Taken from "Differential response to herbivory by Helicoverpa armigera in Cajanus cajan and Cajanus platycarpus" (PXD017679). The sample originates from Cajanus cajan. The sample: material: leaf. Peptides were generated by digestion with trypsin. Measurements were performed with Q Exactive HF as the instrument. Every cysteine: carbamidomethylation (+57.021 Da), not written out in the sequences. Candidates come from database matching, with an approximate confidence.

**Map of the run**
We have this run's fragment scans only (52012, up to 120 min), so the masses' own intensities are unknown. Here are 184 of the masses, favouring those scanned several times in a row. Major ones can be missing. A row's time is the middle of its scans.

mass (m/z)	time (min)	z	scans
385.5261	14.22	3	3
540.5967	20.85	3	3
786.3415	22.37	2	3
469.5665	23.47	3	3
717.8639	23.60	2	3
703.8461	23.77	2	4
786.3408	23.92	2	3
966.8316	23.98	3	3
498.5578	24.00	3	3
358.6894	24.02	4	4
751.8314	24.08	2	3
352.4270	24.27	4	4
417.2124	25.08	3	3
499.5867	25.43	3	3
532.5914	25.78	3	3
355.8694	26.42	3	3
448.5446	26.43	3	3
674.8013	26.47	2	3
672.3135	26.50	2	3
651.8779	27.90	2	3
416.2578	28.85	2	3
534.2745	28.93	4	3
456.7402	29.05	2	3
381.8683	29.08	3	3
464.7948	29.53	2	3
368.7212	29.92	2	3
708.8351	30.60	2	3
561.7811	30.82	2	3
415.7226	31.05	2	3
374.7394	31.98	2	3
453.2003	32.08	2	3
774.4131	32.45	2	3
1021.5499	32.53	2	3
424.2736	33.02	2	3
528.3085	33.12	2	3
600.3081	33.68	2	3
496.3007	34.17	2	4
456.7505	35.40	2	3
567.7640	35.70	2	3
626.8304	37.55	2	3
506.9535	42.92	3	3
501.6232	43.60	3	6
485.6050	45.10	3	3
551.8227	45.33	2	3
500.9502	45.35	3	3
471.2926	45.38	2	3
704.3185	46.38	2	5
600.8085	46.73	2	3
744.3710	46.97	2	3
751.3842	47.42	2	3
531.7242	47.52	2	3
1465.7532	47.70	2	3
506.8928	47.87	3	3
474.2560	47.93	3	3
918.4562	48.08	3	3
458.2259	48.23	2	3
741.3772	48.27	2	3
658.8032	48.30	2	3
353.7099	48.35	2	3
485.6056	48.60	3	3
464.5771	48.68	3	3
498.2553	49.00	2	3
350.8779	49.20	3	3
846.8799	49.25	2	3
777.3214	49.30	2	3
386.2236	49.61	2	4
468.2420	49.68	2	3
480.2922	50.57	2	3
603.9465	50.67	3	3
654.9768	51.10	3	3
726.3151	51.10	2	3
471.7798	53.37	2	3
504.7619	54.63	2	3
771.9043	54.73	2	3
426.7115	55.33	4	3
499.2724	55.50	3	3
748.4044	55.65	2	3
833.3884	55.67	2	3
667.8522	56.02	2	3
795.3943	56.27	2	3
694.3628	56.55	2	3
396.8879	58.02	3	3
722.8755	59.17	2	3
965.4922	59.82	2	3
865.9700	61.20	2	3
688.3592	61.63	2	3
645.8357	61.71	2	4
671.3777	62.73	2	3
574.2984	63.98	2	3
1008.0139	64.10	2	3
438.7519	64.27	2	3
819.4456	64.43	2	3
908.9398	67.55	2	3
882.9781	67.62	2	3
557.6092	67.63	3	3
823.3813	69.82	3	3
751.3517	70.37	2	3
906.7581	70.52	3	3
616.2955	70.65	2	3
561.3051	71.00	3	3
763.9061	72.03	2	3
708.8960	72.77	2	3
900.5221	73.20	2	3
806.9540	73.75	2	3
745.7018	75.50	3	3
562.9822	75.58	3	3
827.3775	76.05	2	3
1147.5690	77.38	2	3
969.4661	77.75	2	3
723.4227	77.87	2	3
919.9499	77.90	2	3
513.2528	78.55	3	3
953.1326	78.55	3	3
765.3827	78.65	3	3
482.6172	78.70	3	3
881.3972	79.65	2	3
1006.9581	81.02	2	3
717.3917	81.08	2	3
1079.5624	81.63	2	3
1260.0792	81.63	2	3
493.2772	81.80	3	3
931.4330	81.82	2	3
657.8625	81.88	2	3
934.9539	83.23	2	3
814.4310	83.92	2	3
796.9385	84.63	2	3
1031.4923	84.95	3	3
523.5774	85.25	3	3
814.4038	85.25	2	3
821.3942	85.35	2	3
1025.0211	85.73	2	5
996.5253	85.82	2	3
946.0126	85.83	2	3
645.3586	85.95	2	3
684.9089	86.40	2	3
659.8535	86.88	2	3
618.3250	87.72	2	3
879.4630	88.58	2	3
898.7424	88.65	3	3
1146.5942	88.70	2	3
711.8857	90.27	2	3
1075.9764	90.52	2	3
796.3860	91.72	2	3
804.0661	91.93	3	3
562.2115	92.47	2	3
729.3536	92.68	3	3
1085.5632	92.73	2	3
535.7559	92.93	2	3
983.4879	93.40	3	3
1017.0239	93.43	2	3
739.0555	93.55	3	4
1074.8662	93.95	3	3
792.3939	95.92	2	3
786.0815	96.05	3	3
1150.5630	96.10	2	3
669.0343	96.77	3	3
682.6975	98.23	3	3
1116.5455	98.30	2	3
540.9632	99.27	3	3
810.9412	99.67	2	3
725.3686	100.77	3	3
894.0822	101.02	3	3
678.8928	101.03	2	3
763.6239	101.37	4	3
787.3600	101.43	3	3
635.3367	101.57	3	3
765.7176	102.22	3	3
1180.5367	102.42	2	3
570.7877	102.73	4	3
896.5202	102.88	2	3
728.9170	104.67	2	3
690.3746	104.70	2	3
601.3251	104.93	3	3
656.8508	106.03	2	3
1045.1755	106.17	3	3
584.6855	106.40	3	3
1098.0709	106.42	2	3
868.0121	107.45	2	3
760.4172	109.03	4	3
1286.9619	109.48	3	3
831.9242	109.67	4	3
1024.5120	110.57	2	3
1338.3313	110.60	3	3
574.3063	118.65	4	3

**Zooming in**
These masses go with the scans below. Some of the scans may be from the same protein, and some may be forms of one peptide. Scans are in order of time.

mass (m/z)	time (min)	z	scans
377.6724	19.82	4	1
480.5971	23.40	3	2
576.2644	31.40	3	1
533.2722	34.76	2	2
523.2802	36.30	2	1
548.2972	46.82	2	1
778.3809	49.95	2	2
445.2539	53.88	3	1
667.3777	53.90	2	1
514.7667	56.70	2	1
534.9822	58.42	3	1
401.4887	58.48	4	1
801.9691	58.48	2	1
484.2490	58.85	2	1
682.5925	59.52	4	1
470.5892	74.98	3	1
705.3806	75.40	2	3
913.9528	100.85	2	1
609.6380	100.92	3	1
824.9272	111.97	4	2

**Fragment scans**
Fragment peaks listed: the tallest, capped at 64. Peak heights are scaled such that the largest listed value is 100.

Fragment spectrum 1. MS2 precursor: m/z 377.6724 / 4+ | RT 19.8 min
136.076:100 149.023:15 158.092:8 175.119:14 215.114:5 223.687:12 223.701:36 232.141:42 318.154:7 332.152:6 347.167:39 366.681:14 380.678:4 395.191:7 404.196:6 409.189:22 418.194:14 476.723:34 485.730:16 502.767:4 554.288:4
Rank 1: KM(ox)IDDLNEEGDGR, probability 90%
Interpreted peaks: 158.092 is y1-NH3, 175.119 is y1, 215.114 is y2-NH3, 232.141 is y2, 347.167 is y3, 366.681 is b6^2+, 404.196 is y4

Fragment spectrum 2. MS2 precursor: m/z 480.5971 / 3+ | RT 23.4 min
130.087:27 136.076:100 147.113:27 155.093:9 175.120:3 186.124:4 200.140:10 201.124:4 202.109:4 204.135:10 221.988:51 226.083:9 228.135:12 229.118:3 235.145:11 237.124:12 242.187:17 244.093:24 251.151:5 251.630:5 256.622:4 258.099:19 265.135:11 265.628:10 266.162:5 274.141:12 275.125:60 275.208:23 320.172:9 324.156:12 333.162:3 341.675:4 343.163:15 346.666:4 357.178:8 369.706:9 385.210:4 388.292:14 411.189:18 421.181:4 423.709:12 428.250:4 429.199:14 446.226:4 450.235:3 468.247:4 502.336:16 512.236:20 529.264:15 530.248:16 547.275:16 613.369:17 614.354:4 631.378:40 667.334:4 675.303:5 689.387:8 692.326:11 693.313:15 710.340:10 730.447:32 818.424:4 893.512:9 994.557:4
Rank 1: HHK(carb)TYVENLKK, probability 90%
Interpreted peaks: 130.087 is y1-NH3, 136.076 is imm. Y, 147.113 is y1, 200.140 is int NL-CO, 201.124 is int VE-CO, 226.083 is int EN-H2O, 228.135 is int NL, 229.118 is int VE, 242.187 is int LK, 244.093 is int EN, 265.135 is b4-H2O^2+, 265.628 is b4-NH3^2+, 274.141 is b4^2+, 275.125 is b2, 275.208 is y2, 343.163 is int VEN, 346.666 is b5-H2O^2+, 357.178 is int ENL, 388.292 is y3, 429.199 is b3-NH3, 446.226 is b3, 502.336 is y4, 529.264 is b4-H2O, 530.248 is b4-NH3, 547.275 is b4, 613.369 is y5-H2O, 614.354 is y5-NH3, 631.378 is y5, 692.326 is b5-H2O, 693.313 is b5-NH3, 710.340 is b5, 730.447 is y6, 893.512 is y7, 994.557 is y8

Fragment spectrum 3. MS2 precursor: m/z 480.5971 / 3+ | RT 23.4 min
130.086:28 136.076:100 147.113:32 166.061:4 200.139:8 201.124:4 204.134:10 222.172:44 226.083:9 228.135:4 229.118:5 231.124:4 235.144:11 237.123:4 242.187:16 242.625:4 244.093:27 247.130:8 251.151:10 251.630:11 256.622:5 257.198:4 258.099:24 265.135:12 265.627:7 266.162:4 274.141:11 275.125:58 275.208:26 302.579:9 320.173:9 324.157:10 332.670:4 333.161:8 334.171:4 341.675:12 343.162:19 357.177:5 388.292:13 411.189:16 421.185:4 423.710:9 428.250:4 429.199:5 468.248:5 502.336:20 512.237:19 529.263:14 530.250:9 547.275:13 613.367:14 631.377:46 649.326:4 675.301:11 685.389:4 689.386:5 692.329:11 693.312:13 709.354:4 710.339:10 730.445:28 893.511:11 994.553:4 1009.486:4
The same precursor as scan 2 and at about the same time. The peaks in common include that scan's y1, y2, y3, y4, y5, y6, y7 and y8.
Rank 1: HHK(carb)TYVENLKK, probability 90%
Interpreted peaks: 130.086 is y1-NH3, 136.076 is imm. Y, 147.113 is y1, 200.139 is int NL-CO, 201.124 is int VE-CO, 226.083 is int EN-H2O, 228.135 is int NL, 229.118 is int VE, 242.187 is int LK, 244.093 is int EN, 247.130 is a2, 257.198 is y2-H2O, 265.135 is b4-H2O^2+, 265.627 is b4-NH3^2+, 274.141 is b4^2+, 275.125 is b2, 275.208 is y2, 343.162 is int VEN, 357.177 is int ENL, 388.292 is y3, 429.199 is b3-NH3, 502.336 is y4, 529.263 is b4-H2O, 530.250 is b4-NH3, 547.275 is b4, 613.367 is y5-H2O, 631.377 is y5, 692.329 is b5-H2O, 693.312 is b5-NH3, 710.339 is b5, 730.445 is y6, 893.511 is y7, 994.553 is y8

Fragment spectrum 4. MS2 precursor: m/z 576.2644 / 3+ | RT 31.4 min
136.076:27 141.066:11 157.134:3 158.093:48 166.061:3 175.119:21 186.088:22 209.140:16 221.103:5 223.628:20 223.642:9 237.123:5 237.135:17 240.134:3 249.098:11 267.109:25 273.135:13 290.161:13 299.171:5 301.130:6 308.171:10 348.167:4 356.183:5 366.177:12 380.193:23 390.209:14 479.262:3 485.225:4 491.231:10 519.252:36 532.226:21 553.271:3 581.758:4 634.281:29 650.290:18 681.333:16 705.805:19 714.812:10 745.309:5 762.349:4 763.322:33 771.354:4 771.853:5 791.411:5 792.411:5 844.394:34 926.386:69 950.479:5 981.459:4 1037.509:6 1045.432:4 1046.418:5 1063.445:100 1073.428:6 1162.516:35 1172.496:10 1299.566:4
Rank 1: NAIEHVHYEDENTR, probability 99%
Interpreted peaks: 136.076 is imm. Y, 158.093 is a2, 175.119 is y1, 186.088 is b2, 209.140 is int HV-CO, 237.135 is int HV, 249.098 is int EH-H2O, 267.109 is int EH, 273.135 is int HY-CO, 299.171 is b3, 301.130 is int HY, 348.167 is int EHV-H2O, 366.177 is int EHV, 380.193 is int IEH, 390.209 is y3, 479.262 is int IEHV, 519.252 is y4, 532.226 is y8^2+, 581.758 is y9^2+, 634.281 is y5, 650.290 is y10^2+, 705.805 is y11-H2O^2+, 714.812 is y11^2+, 745.309 is y6-H2O, 762.349 is y12-H2O^2+, 763.322 is y6, 771.354 is y12^2+, 771.853 is y12^2+ isotope, 926.386 is y7, 1045.432 is y8-H2O, 1046.418 is y8-NH3, 1063.445 is y8, 1162.516 is y9, 1299.566 is y10

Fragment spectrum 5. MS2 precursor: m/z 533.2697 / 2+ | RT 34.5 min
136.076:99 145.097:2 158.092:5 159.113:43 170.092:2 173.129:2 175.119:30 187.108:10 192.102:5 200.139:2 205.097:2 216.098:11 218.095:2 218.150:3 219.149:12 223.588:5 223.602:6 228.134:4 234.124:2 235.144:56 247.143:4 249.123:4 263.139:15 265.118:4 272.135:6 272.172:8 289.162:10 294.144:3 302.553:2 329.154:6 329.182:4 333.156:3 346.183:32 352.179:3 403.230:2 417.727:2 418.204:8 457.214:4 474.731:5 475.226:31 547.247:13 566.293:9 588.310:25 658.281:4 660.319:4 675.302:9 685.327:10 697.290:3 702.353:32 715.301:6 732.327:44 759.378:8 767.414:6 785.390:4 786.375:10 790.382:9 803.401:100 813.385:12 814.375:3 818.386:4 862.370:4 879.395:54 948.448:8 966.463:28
Rank 1: VYTNLEGNR, probability 99%
Interpreted peaks: 136.076 is imm. Y, 158.092 is y1-NH3, 175.119 is y1, 200.139 is int NL-CO, 216.098 is int TN, 228.134 is int NL, 235.144 is a2, 263.139 is b2, 265.118 is int YT, 272.135 is y2-NH3, 289.162 is y2, 329.154 is y3-NH3, 329.182 is int TNL, 346.183 is y3, 457.214 is y4-H2O, 474.731 is y8-H2O^2+, 475.226 is y4, 588.310 is y5, 685.327 is y6-NH3, 702.353 is y6, 785.390 is y7-H2O, 786.375 is y7-NH3, 803.401 is y7, 948.448 is y8-H2O, 966.463 is y8

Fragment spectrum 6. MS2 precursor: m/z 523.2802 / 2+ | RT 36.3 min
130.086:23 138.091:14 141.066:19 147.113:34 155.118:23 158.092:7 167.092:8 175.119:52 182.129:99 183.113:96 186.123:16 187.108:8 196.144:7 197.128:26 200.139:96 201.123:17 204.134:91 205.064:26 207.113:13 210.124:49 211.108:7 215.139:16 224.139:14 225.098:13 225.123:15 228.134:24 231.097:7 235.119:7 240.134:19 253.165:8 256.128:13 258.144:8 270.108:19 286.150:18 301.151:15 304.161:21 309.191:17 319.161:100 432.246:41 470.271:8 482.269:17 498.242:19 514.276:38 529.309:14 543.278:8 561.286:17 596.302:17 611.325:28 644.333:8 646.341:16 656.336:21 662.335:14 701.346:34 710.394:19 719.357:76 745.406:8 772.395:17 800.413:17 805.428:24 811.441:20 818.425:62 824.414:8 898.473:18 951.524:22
Rank 1: QVVGTELDGK, probability 99%
Interpreted peaks: 130.086 is y1-NH3, 147.113 is y1, 186.123 is y2-H2O, 187.108 is y2-NH3, 200.139 is a2, 204.134 is y2, 210.124 is b2-H2O, 211.108 is b2-NH3, 228.134 is b2, 231.097 is int TE, 240.134 is int VGT-H2O, 258.144 is int VGT, 301.151 is y3-H2O, 309.191 is b3-H2O, 319.161 is y3, 432.246 is y4, 514.276 is prec-H2O^2+, 543.278 is y5-H2O, 561.286 is y5, 596.302 is b6-H2O, 662.335 is y6, 701.346 is y7-H2O, 719.357 is y7, 800.413 is y8-H2O, 818.425 is y8, 824.414 is b8-H2O

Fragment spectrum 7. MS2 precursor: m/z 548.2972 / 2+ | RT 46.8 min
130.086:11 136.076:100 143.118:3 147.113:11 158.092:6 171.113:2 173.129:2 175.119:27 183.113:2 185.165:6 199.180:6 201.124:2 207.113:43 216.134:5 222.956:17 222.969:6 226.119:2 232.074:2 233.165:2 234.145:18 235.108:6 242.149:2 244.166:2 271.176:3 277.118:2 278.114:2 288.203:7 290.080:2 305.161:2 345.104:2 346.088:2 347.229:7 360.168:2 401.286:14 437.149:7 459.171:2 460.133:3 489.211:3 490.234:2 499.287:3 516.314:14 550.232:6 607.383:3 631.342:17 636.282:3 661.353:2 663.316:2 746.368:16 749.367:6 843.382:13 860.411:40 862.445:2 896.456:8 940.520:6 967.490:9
Rank 1: KACEFLLSK, probability 99%
Interpreted peaks: 130.086 is y1-NH3, 147.113 is y1, 183.113 is b2-NH3, 216.134 is y2-H2O, 234.145 is y2, 347.229 is y3, 360.168 is b3, 489.211 is b4, 607.383 is y5, 636.282 is b5, 749.367 is b6, 862.445 is b7, 896.456 is y7, 967.490 is y8

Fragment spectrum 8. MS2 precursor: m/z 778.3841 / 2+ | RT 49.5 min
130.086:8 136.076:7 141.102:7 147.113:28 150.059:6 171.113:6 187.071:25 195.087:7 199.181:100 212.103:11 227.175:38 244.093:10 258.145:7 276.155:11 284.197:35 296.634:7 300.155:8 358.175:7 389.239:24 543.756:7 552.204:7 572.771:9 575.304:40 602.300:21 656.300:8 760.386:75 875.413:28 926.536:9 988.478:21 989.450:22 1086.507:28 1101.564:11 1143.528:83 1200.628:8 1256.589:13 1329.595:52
Rank 1: LLGEGPNDGQGELEK, probability 99%
Interpreted peaks: 130.086 is y1-NH3, 147.113 is y1, 171.113 is int LG, 187.071 is int GE, 199.181 is a2, 212.103 is int PN, 227.175 is b2, 244.093 is int GEG, 258.145 is y2-H2O, 276.155 is y2, 284.197 is b3, 300.155 is int LGE, 389.239 is y3, 543.756 is y10^2+, 575.304 is y5, 656.300 is y13-H2O^2+, 760.386 is y7, 875.413 is y8, 989.450 is y9, 1086.507 is y10, 1143.528 is y11, 1329.595 is y13

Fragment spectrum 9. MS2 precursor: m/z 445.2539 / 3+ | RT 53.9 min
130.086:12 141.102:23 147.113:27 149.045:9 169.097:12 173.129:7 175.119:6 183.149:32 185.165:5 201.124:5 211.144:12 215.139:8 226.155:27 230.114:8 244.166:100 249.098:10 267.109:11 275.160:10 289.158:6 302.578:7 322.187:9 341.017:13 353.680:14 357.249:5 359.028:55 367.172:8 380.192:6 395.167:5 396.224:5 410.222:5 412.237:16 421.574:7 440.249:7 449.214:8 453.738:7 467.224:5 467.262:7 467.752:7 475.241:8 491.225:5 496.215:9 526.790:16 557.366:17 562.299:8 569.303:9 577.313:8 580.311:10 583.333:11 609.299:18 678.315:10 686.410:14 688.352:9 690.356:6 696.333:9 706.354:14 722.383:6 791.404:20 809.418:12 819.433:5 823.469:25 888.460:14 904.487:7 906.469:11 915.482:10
Rank 1: APLTQHEISLPK, probability 99%
Interpreted peaks: 130.086 is y1-NH3, 141.102 is a2, 147.113 is y1, 169.097 is b2, 226.155 is y2-H2O, 244.166 is y2, 357.249 is y3, 367.172 is int TQH, 380.192 is b7-H2O^2+, 395.167 is int QHE, 412.237 is y7^2+, 421.574 is y11^3+, 440.249 is int PLTQ, 467.224 is int HEIS, 467.262 is y8-H2O^2+, 467.752 is y8-NH3^2+, 496.215 is int TQHE, 526.790 is y9^2+, 557.366 is y5, 577.313 is int PLTQH, 583.333 is y10^2+, 686.410 is y6, 706.354 is int PLTQHE, 823.469 is y7

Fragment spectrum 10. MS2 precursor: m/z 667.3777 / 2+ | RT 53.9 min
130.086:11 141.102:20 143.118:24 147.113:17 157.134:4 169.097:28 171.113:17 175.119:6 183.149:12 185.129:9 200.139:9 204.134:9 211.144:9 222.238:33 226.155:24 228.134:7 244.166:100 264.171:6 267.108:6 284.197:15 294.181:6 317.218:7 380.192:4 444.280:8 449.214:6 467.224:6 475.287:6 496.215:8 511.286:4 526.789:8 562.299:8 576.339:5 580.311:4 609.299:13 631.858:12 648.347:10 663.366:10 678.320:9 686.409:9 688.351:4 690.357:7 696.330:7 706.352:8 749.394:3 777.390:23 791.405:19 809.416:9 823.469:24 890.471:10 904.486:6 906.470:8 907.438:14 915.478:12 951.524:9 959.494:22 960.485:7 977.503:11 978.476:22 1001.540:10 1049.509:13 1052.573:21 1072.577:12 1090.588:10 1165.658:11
Same neutral mass as scan 9, at another charge and at about the same time. Shared peaks include that scan's b2, y1, y2, y6, y7 and y9^2+.
Rank 1: APLTQHEISLPK, probability 99%
Interpreted peaks: 130.086 is y1-NH3, 141.102 is a2, 147.113 is y1, 169.097 is b2, 183.149 is int PL-CO, 211.144 is int PL, 226.155 is y2-H2O, 244.166 is y2, 264.171 is b3-H2O, 267.108 is int HE, 380.192 is b7-H2O^2+, 444.280 is y4, 467.224 is int HEIS, 496.215 is int TQHE, 511.286 is b5, 526.789 is y9^2+, 631.858 is y11^2+, 648.347 is b6, 686.409 is y6, 706.352 is int PLTQHE, 749.394 is a7, 777.390 is b7, 823.469 is y7, 890.471 is b8, 951.524 is y8, 959.494 is b9-H2O, 960.485 is b9-NH3, 977.503 is b9, 1052.573 is y9, 1072.577 is b10-H2O, 1090.588 is b10, 1165.658 is y10
Probable co-eluting peptide: GILAADESTGTIGK (2+, m/z 666.85): 171.113 is b2, 204.134 is y2, 284.197 is b3, 317.218 is y3, 475.287 is y5, 576.339 is y6, 663.366 is y7, 907.438 is y9, 978.476 is y10, 1049.509 is y11

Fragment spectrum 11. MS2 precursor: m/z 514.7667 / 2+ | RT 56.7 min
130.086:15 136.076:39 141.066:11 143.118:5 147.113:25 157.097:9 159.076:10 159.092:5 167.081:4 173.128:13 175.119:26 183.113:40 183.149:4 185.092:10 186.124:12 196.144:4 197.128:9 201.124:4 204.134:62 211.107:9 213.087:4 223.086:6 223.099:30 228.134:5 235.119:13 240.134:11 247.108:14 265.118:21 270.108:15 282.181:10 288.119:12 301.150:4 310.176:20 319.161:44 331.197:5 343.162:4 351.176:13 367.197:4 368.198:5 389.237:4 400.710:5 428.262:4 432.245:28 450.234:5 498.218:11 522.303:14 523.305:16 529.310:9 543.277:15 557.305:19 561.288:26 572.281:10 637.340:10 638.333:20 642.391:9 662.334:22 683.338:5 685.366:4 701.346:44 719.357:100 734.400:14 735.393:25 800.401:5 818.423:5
Compared with scan 6, the neutral mass is about 17.03 Da lighter. The peaks in common include scan 6's y1, y2, y3, y4, y5, y6, y7 and y8. Shifted by that mass: that scan's b2 to 211.107.
Rank 1: (pyro)-QVVGTELDGK, probability 99%
Interpreted peaks: 130.086 is y1-NH3, 141.066 is int GT-H2O, 147.113 is y1, 157.097 is int VG, 159.076 is int GT, 183.113 is a2, 186.124 is y2-H2O, 204.134 is y2, 211.107 is b2, 270.108 is int GTE-H2O, 282.181 is a3, 288.119 is int GTE, 301.150 is y3-H2O, 310.176 is b3, 319.161 is y3, 351.176 is y7-H2O^2+, 367.197 is b4, 400.710 is y8-H2O^2+, 432.245 is y4, 450.234 is b5-H2O, 543.277 is y5-H2O, 561.288 is y5, 662.334 is y6, 701.346 is y7-H2O, 719.357 is y7, 818.423 is y8

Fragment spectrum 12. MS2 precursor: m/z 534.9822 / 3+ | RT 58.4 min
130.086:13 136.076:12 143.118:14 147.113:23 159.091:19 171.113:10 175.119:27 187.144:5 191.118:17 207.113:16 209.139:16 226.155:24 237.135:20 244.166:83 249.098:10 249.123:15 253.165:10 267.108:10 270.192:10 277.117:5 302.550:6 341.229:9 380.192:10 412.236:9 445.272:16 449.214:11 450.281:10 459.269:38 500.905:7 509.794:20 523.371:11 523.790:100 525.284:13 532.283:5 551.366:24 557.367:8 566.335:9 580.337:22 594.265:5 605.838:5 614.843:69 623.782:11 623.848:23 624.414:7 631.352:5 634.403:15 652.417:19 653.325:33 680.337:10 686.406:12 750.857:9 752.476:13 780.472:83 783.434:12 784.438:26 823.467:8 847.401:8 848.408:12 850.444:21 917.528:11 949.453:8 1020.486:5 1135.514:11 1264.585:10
Compared with scan 10, this peptide measures about 269.18 Da heavier. Recurring here: that scan's y1, y2, y6 and y7. Moved by the same mass: scan 10's b5 to 780.472 (b7 here), b6 to 917.528 (b8 here).
Rank 1: LRAPLTQHEISLPK, probability 99%
Interpreted peaks: 130.086 is y1-NH3, 147.113 is y1, 226.155 is y2-H2O, 244.166 is y2, 249.098 is int HE-H2O, 253.165 is b2-NH3, 267.108 is int HE, 270.192 is b2, 341.229 is b3, 380.192 is int HEI, 412.236 is y7^2+, 459.269 is b8^2+, 523.371 is a5, 523.790 is b9^2+, 551.366 is b5, 557.367 is y5, 580.337 is b10^2+, 614.843 is b11-H2O^2+, 623.848 is b11^2+, 624.414 is a6, 634.403 is b6-H2O, 652.417 is b6, 686.406 is y6, 752.476 is a7, 780.472 is b7, 823.467 is y7, 917.528 is b8

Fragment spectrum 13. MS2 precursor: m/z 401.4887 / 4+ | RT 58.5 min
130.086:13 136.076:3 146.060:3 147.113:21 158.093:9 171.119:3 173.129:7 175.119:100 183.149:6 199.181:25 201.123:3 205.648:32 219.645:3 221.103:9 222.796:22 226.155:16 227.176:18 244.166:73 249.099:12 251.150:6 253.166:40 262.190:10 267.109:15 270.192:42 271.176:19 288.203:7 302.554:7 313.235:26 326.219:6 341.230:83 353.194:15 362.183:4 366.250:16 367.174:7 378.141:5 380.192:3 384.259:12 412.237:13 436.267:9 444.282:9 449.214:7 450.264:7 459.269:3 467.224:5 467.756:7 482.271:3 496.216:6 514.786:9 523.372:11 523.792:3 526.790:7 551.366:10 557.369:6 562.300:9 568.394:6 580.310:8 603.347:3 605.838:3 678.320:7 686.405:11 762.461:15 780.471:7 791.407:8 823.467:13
The same neutral mass as scan 12, at another charge and at about the same time. Recurring here: that scan's b8^2+, b9^2+, y1, y2, y5, y6, y7 and y7^2+.
Rank 1: LRAPLTQHEISLPK, probability 99%
Interpreted peaks: 130.086 is y1-NH3, 147.113 is y1, 171.119 is b3^2+, 173.129 is int IS-CO, 201.123 is int IS, 219.645 is b4^2+, 226.155 is y2-H2O, 244.166 is y2, 249.099 is int HE-H2O, 253.166 is b2-NH3, 267.109 is int HE, 270.192 is b2, 313.235 is a3, 341.230 is b3, 362.183 is int HEI-H2O, 367.174 is int TQH, 380.192 is int HEI, 412.237 is y7^2+, 444.282 is y4, 450.264 is b8-H2O^2+, 459.269 is b8^2+, 467.224 is int HEIS, 467.756 is y8-NH3^2+, 496.216 is int TQHE, 514.786 is b9-H2O^2+, 523.372 is a5, 523.792 is b9^2+, 526.790 is y9^2+, 551.366 is b5, 557.369 is y5, 686.405 is y6, 762.461 is b7-H2O, 780.471 is b7, 823.467 is y7

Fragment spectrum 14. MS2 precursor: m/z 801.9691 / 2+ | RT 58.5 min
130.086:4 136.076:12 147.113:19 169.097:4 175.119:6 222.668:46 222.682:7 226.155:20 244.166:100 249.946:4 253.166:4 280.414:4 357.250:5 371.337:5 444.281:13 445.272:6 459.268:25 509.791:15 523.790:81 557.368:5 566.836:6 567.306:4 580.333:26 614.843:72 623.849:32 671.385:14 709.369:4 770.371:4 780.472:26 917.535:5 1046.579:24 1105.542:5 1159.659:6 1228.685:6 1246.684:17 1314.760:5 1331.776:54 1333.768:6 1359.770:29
The same neutral mass as scan 12, in a different charge state and at about the same time. Shared peaks include that scan's b8, b8^2+, b9^2+, b10^2+, b11^2+, y1, y2 and y5.
Rank 1: LRAPLTQHEISLPK, probability 99%
Interpreted peaks: 130.086 is y1-NH3, 147.113 is y1, 169.097 is int AP, 226.155 is y2-H2O, 244.166 is y2, 253.166 is b2-NH3, 357.250 is y3, 444.281 is y4, 459.268 is b8^2+, 523.790 is b9^2+, 557.368 is y5, 580.333 is b10^2+, 614.843 is b11-H2O^2+, 623.849 is b11^2+, 671.385 is b12-H2O^2+, 780.472 is b7, 917.535 is b8, 1046.579 is b9, 1159.659 is b10, 1228.685 is b11-H2O, 1246.684 is b11, 1331.776 is a12, 1359.770 is b12

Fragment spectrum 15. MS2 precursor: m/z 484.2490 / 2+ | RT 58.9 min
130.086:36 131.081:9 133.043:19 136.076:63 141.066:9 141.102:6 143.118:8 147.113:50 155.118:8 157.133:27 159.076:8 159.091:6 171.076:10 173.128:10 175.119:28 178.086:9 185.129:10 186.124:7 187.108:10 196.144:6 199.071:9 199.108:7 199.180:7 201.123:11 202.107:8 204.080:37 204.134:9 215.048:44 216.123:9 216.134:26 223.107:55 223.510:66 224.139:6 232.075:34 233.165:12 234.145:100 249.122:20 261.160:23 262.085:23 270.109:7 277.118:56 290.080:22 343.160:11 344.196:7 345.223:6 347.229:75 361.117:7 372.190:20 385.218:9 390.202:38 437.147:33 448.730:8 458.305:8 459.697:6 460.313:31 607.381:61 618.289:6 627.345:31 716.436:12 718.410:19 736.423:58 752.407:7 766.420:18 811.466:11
Compared with scan 7, the neutral mass is about 128.10 Da lighter. Recurring here: scan 7's y1, y2, y3 and y5. Moved by the same mass: scan 7's b3 to 232.075 (b2 here), b4 to 361.117 (b3 here).
Rank 1: ACEFLLSK, probability 99%
Interpreted peaks: 130.086 is y1-NH3, 133.043 is imm. C(cam), 147.113 is y1, 204.080 is a2, 216.134 is y2-H2O, 232.075 is b2, 234.145 is y2, 347.229 is y3, 361.117 is b3, 372.190 is int EFL-H2O, 390.202 is int EFL, 437.147 is int CEF, 448.730 is y7^2+, 460.313 is y4, 607.381 is y5, 718.410 is y6-H2O, 736.423 is y6

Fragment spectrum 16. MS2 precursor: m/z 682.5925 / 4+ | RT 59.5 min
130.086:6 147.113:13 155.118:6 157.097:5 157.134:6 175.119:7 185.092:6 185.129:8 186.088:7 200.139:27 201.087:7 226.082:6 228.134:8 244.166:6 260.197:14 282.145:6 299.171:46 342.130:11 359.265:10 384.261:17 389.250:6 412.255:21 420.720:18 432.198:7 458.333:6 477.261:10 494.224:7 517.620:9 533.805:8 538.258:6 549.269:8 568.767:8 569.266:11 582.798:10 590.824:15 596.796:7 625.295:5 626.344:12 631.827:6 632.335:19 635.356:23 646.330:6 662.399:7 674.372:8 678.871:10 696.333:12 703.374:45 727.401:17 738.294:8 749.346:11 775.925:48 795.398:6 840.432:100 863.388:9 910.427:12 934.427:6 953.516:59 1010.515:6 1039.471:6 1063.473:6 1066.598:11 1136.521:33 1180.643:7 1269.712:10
Rank 1: ASKFDAENAENPPSPDEDNKLVVIK, probability 99%
Interpreted peaks: 130.086 is y1-NH3, 147.113 is y1, 260.197 is y2, 282.145 is int PPS, 342.130 is int PDE, 359.265 is y3, 432.198 is b8^2+, 458.333 is y4, 494.224 is int PPSPD, 517.620 is y14^3+, 549.269 is b5, 635.356 is y11^2+, 678.871 is y12^2+, 727.401 is y13^2+, 749.346 is b7, 775.925 is y14^2+, 863.388 is b8, 934.427 is b9, 1063.473 is b10, 1269.712 is y11

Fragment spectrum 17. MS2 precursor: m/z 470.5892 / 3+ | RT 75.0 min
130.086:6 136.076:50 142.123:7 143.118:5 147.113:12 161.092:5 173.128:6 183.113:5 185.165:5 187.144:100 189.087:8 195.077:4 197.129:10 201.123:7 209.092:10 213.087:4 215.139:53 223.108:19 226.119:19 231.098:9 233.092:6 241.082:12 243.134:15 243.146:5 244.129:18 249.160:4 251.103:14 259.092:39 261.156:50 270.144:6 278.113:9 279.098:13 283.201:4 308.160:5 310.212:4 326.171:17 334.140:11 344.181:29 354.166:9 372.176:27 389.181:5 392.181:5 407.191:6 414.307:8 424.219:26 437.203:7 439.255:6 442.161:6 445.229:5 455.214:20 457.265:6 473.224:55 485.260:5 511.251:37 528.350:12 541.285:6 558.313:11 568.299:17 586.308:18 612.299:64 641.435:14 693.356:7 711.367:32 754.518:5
Rank 1: TLEEIIVTSYNK, probability 99%
Interpreted peaks: 130.086 is y1-NH3, 136.076 is imm. Y, 147.113 is y1, 161.092 is int TS-CO, 173.128 is int VT-CO, 183.113 is int VT-H2O, 187.144 is a2, 189.087 is int TS, 197.129 is b2-H2O, 201.123 is int VT, 215.139 is b2, 223.108 is int SY-CO, 231.098 is int EE-CO, 233.092 is int SY-H2O, 241.082 is int EE-H2O, 243.134 is int LE, 243.146 is y2-H2O, 244.129 is y2-NH3, 251.103 is int SY, 259.092 is int EE, 261.156 is y2, 278.113 is int YN, 326.171 is b3-H2O, 344.181 is b3, 354.166 is int LEE-H2O, 372.176 is int LEE, 407.191 is y3-NH3, 424.219 is y3, 445.229 is a4, 455.214 is b4-H2O, 473.224 is b4, 485.260 is int LEEI, 511.251 is y4, 558.313 is a5, 568.299 is b5-H2O, 586.308 is b5, 612.299 is y5, 693.356 is y6-H2O, 711.367 is y6

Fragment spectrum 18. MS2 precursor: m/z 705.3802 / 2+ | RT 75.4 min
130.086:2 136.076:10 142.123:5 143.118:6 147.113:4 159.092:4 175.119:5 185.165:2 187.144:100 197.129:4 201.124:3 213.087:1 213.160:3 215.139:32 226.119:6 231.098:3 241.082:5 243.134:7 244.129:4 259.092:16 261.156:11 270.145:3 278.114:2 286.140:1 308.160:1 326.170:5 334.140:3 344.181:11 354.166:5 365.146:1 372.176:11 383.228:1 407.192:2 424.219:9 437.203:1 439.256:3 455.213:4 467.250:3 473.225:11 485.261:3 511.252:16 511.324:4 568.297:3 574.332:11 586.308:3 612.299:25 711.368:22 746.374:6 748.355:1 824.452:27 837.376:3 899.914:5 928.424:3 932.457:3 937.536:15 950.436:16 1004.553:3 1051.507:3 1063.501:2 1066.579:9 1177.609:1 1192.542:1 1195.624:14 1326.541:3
Same neutral mass as scan 17, at another charge and at about the same time. Recurring here: scan 17's b4, b5, y1, y2, y3, y4, y5 and y6.
Rank 1: TLEEIIVTSYNK, probability 99%
Interpreted peaks: 130.086 is y1-NH3, 136.076 is imm. Y, 147.113 is y1, 185.165 is int IV-CO, 187.144 is a2, 197.129 is b2-H2O, 201.124 is int VT, 213.160 is int IV, 215.139 is b2, 231.098 is int EE-CO, 241.082 is int EE-H2O, 243.134 is int LE, 244.129 is y2-NH3, 259.092 is int EE, 261.156 is y2, 278.114 is int YN, 326.170 is b3-H2O, 344.181 is b3, 354.166 is int LEE-H2O, 365.146 is int SYN, 372.176 is int LEE, 407.192 is y3-NH3, 424.219 is y3, 455.213 is b4-H2O, 473.225 is b4, 485.261 is int LEEI, 511.252 is y4, 568.297 is b5-H2O, 586.308 is b5, 612.299 is y5, 711.368 is y6, 824.452 is y7, 937.536 is y8, 1066.579 is y9, 1177.609 is y10-H2O, 1195.624 is y10

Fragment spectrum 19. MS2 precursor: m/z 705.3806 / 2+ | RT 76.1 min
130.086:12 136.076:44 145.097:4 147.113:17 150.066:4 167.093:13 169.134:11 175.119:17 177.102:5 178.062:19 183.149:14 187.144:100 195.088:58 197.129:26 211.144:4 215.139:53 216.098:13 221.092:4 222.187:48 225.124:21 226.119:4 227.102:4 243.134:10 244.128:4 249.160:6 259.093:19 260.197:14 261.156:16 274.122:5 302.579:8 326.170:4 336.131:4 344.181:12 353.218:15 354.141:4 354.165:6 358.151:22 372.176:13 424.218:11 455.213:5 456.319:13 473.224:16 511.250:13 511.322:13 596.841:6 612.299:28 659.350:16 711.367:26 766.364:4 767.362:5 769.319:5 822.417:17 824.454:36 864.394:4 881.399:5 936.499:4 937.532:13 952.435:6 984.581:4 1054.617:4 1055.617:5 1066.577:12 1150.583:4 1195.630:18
Same precursor as scan 18. Shared peaks include scan 18's y3, y4, y5, y6, y7, y8, y9 and y10.
Rank 1: TLEEIIVTSYNK, probability 99%
Interpreted peaks: 130.086 is y1-NH3, 136.076 is imm. Y, 147.113 is y1, 187.144 is a2, 197.129 is b2-H2O, 215.139 is b2, 225.124 is int LE-H2O, 243.134 is int LE, 244.128 is y2-NH3, 259.093 is int EE, 261.156 is y2, 326.170 is b3-H2O, 344.181 is b3, 354.165 is int LEE-H2O, 372.176 is int LEE, 424.218 is y3, 455.213 is b4-H2O, 473.224 is b4, 511.250 is y4, 612.299 is y5, 711.367 is y6, 824.454 is y7, 937.532 is y8, 1066.577 is y9, 1195.630 is y10

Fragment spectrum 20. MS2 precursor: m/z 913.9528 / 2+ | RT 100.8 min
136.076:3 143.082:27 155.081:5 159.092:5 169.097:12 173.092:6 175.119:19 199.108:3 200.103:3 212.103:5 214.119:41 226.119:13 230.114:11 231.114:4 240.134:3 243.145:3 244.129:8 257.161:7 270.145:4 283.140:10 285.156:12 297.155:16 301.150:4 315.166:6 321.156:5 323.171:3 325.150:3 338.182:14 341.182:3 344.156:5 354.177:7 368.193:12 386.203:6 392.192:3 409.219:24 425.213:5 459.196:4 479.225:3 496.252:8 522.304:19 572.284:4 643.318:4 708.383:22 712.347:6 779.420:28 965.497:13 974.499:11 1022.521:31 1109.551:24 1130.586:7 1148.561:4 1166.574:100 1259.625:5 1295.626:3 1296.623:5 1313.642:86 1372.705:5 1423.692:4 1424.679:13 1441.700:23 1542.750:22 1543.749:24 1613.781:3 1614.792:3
Rank 1: AAAATQFGSGWAWLAYR, probability 99%
Interpreted peaks: 136.076 is imm. Y, 143.082 is b2, 155.081 is int AT-H2O, 159.092 is imm. W, 173.092 is int AT, 175.119 is y1, 212.103 is int TQ-H2O, 214.119 is b3, 226.119 is int AAT-H2O, 230.114 is int TQ, 244.129 is int AAT, 257.161 is a4, 283.140 is int ATQ-H2O, 285.156 is b4, 301.150 is int ATQ, 315.166 is int AAAT, 321.156 is y2-NH3, 338.182 is y2, 368.193 is b5-H2O, 386.203 is b5, 392.192 is y3-NH3, 409.219 is y3, 496.252 is b6-H2O, 522.304 is y4, 643.318 is b7-H2O, 708.383 is y5, 712.347 is y12-H2O^2+, 779.420 is y6, 965.497 is y7, 1022.521 is y8, 1109.551 is y9, 1148.561 is y10-H2O, 1166.574 is y10, 1295.626 is y11-H2O, 1296.623 is y11-NH3, 1313.642 is y11, 1423.692 is y12-H2O, 1424.679 is y12-NH3, 1441.700 is y12, 1542.750 is y13, 1543.749 is y13 isotope, 1613.781 is y14, 1614.792 is y14 isotope

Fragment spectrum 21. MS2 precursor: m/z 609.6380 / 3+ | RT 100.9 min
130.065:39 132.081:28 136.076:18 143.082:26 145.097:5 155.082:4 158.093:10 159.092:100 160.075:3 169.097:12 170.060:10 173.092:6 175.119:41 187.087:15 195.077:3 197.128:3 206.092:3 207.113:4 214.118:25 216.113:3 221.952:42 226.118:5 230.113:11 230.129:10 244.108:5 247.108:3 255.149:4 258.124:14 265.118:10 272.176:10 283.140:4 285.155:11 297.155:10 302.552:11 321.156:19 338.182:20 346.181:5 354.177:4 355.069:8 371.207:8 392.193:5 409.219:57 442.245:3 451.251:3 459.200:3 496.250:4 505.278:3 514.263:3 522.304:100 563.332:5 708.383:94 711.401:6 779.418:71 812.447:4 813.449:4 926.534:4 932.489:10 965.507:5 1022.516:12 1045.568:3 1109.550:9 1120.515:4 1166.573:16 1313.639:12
Same neutral mass as scan 20, in a different charge state and at about the same time. The peaks in common include that scan's y4, y5, y6, y7, y8, y9, y10 and y11.
Rank 1: AAAATQFGSGWAWLAYR, probability 99%
Interpreted peaks: 136.076 is imm. Y, 143.082 is b2, 145.097 is int AT-CO, 155.082 is int AT-H2O, 158.093 is y1-NH3, 159.092 is imm. W, 173.092 is int AT, 175.119 is y1, 214.118 is b3, 216.113 is int GW-CO, 230.113 is int TQ, 230.129 is int WA-CO, 244.108 is int GW, 258.124 is int WA, 285.155 is b4, 321.156 is y2-NH3, 338.182 is y2, 346.181 is y5-NH3^2+, 371.207 is int AWL, 392.193 is y3-NH3, 409.219 is y3, 442.245 is int AWLA, 496.250 is b6-H2O, 505.278 is y4-NH3, 514.263 is b6, 522.304 is y4, 708.383 is y5, 779.418 is y6, 965.507 is y7, 1022.516 is y8, 1109.550 is y9, 1166.573 is y10, 1313.639 is y11

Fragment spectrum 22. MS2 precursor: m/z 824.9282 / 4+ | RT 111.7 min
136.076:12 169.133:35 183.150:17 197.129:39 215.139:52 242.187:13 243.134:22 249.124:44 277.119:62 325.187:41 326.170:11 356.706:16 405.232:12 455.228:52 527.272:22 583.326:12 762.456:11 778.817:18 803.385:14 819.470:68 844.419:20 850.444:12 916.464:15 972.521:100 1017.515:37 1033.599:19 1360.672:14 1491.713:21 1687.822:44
Rank 1: FELKPPPYPLNALEPVMSQQTLEFHWGK, probability 90%
Interpreted peaks: 136.076 is imm. Y, 169.133 is int PV-CO, 197.129 is int PV, 215.139 is int TL, 242.187 is int LK, 243.134 is int EL, 249.124 is a2, 277.119 is b2, 325.187 is int PLN, 326.170 is int EPV, 356.706 is b6^2+, 405.232 is b7^2+, 455.228 is int PPPY, 527.272 is y4, 583.326 is b10-NH3^2+, 803.385 is y6, 844.419 is y14^2+, 916.464 is y7, 972.521 is b8, 1017.515 is y8, 1360.672 is y11, 1491.713 is y12, 1687.822 is y14

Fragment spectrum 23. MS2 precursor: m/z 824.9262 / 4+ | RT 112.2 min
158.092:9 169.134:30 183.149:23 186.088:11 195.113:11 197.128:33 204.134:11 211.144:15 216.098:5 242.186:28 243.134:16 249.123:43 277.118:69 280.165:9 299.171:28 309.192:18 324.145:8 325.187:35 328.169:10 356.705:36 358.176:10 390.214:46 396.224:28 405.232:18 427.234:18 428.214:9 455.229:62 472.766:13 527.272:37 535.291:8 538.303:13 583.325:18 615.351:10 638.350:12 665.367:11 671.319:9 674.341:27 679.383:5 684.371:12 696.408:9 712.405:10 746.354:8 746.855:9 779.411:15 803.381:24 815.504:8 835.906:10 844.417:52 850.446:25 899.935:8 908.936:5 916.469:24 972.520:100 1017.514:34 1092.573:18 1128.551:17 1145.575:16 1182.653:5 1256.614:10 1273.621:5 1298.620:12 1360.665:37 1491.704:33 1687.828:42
The same precursor as scan 22. The peaks in common include that scan's y4, y6, y7, y8, y11, y12, y14 and y14^2+.
Rank 1: FELKPPPYPLNALEPVMSQQTLEFHWGK, probability 99%
Interpreted peaks: 158.092 is int NA-CO, 169.134 is int PV-CO, 183.149 is int PL-CO, 186.088 is int NA, 195.113 is int PP, 197.128 is int PV, 204.134 is y2, 211.144 is int PL, 216.098 is int SQ, 242.186 is int LK, 243.134 is int EL, 249.123 is a2, 277.118 is b2, 299.171 is b5-H2O^2+, 324.145 is int HW, 325.187 is int PLN, 328.169 is int PVM, 356.705 is b6^2+, 358.176 is int PPY, 390.214 is y3, 396.224 is b7-H2O^2+, 405.232 is b7^2+, 428.214 is int NALE, 455.229 is int PPPY, 527.272 is y4, 535.291 is b9^2+, 615.351 is b5, 638.350 is int PLNALE, 665.367 is int PPPYPL, 671.319 is int PVMSQQ, 674.341 is y5, 684.371 is b12^2+, 712.405 is b6, 746.354 is y12^2+, 746.855 is y12^2+ isotope, 803.381 is y6, 835.906 is y14-NH3^2+, 844.417 is y14^2+, 899.935 is y15-H2O^2+, 908.936 is y15^2+, 916.469 is y7, 972.520 is b8, 1017.514 is y8, 1128.551 is y9-NH3, 1145.575 is y9, 1182.653 is b10, 1256.614 is y10-NH3, 1273.621 is y10, 1360.665 is y11, 1491.704 is y12, 1687.828 is y14

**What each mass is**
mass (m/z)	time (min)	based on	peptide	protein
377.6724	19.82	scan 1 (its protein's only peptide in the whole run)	KM(ox)IDDLNEEGDGR	Cation-transporting ATPase (A0A151TQY8) (rests on one peptide)
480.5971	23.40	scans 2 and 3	HHK(carb)TYVENLKK	Superoxide dismutase (A0A151T157)
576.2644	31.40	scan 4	NAIEHVHYEDENTR	Terpene cyclase/mutase family member (A0A151T2R4)
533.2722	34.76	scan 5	VYTNLEGNR	a variant or close relative of Terpene cyclase/mutase family member (A0A151T2R4)
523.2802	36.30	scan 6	QVVGTELDGK	Superoxide dismutase (A0A151T157)
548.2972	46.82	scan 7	KACEFLLSK	Terpene cyclase/mutase family member (A0A151T2R4)
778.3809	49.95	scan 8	LLGEGPNDGQGELEK	Terpene cyclase/mutase family member (A0A151T2R4)
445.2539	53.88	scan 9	APLTQHEISLPK	Indole-3-acetate beta-glucosyltransferase (A0A151RGP2)
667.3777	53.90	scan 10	APLTQHEISLPK	Indole-3-acetate beta-glucosyltransferase (A0A151RGP2)
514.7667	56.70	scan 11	(pyro)-QVVGTELDGK	Superoxide dismutase (A0A151T157)
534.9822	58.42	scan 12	LRAPLTQHEISLPK	Indole-3-acetate beta-glucosyltransferase (A0A151RGP2)
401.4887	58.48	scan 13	LRAPLTQHEISLPK	Indole-3-acetate beta-glucosyltransferase (A0A151RGP2)
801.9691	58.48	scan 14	LRAPLTQHEISLPK	Indole-3-acetate beta-glucosyltransferase (A0A151RGP2)
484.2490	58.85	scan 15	ACEFLLSK	Terpene cyclase/mutase family member (A0A151T2R4)
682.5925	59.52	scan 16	ASKFDAENAENPPSPDEDNKLVVIK	Superoxide dismutase (A0A151T157)
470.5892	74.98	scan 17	TLEEIIVTSYNK	Superoxide dismutase (A0A151T157)
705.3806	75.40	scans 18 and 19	TLEEIIVTSYNK	Superoxide dismutase (A0A151T157)
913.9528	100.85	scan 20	AAAATQFGSGWAWLAYR	Superoxide dismutase (A0A151T157)
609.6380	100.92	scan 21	AAAATQFGSGWAWLAYR	Superoxide dismutase (A0A151T157)
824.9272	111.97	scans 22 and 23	FELKPPPYPLNALEPVMSQQTLEFHWGK	Superoxide dismutase (A0A151T157)

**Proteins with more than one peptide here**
- Scans 2, 3, 6, 11, 16, 17, 18, 19, 20, 21, 22 and 23: 6 peptides of Superoxide dismutase (KK1_023133, A0A151T157). These scans cover residues 28-88 and 143-184 of its 249 residues.
- Scans 4, 5, 7, 8 and 15: 5 peptides of Terpene cyclase/mutase family member (KK1_015842, A0A151T2R4) or of its close relatives.
- Scans 9, 10, 12, 13 and 14: 2 peptides of Indole-3-acetate beta-glucosyltransferase (KK1_037009, A0A151RGP2). These scans cover residues 153-166 of its 212 residues.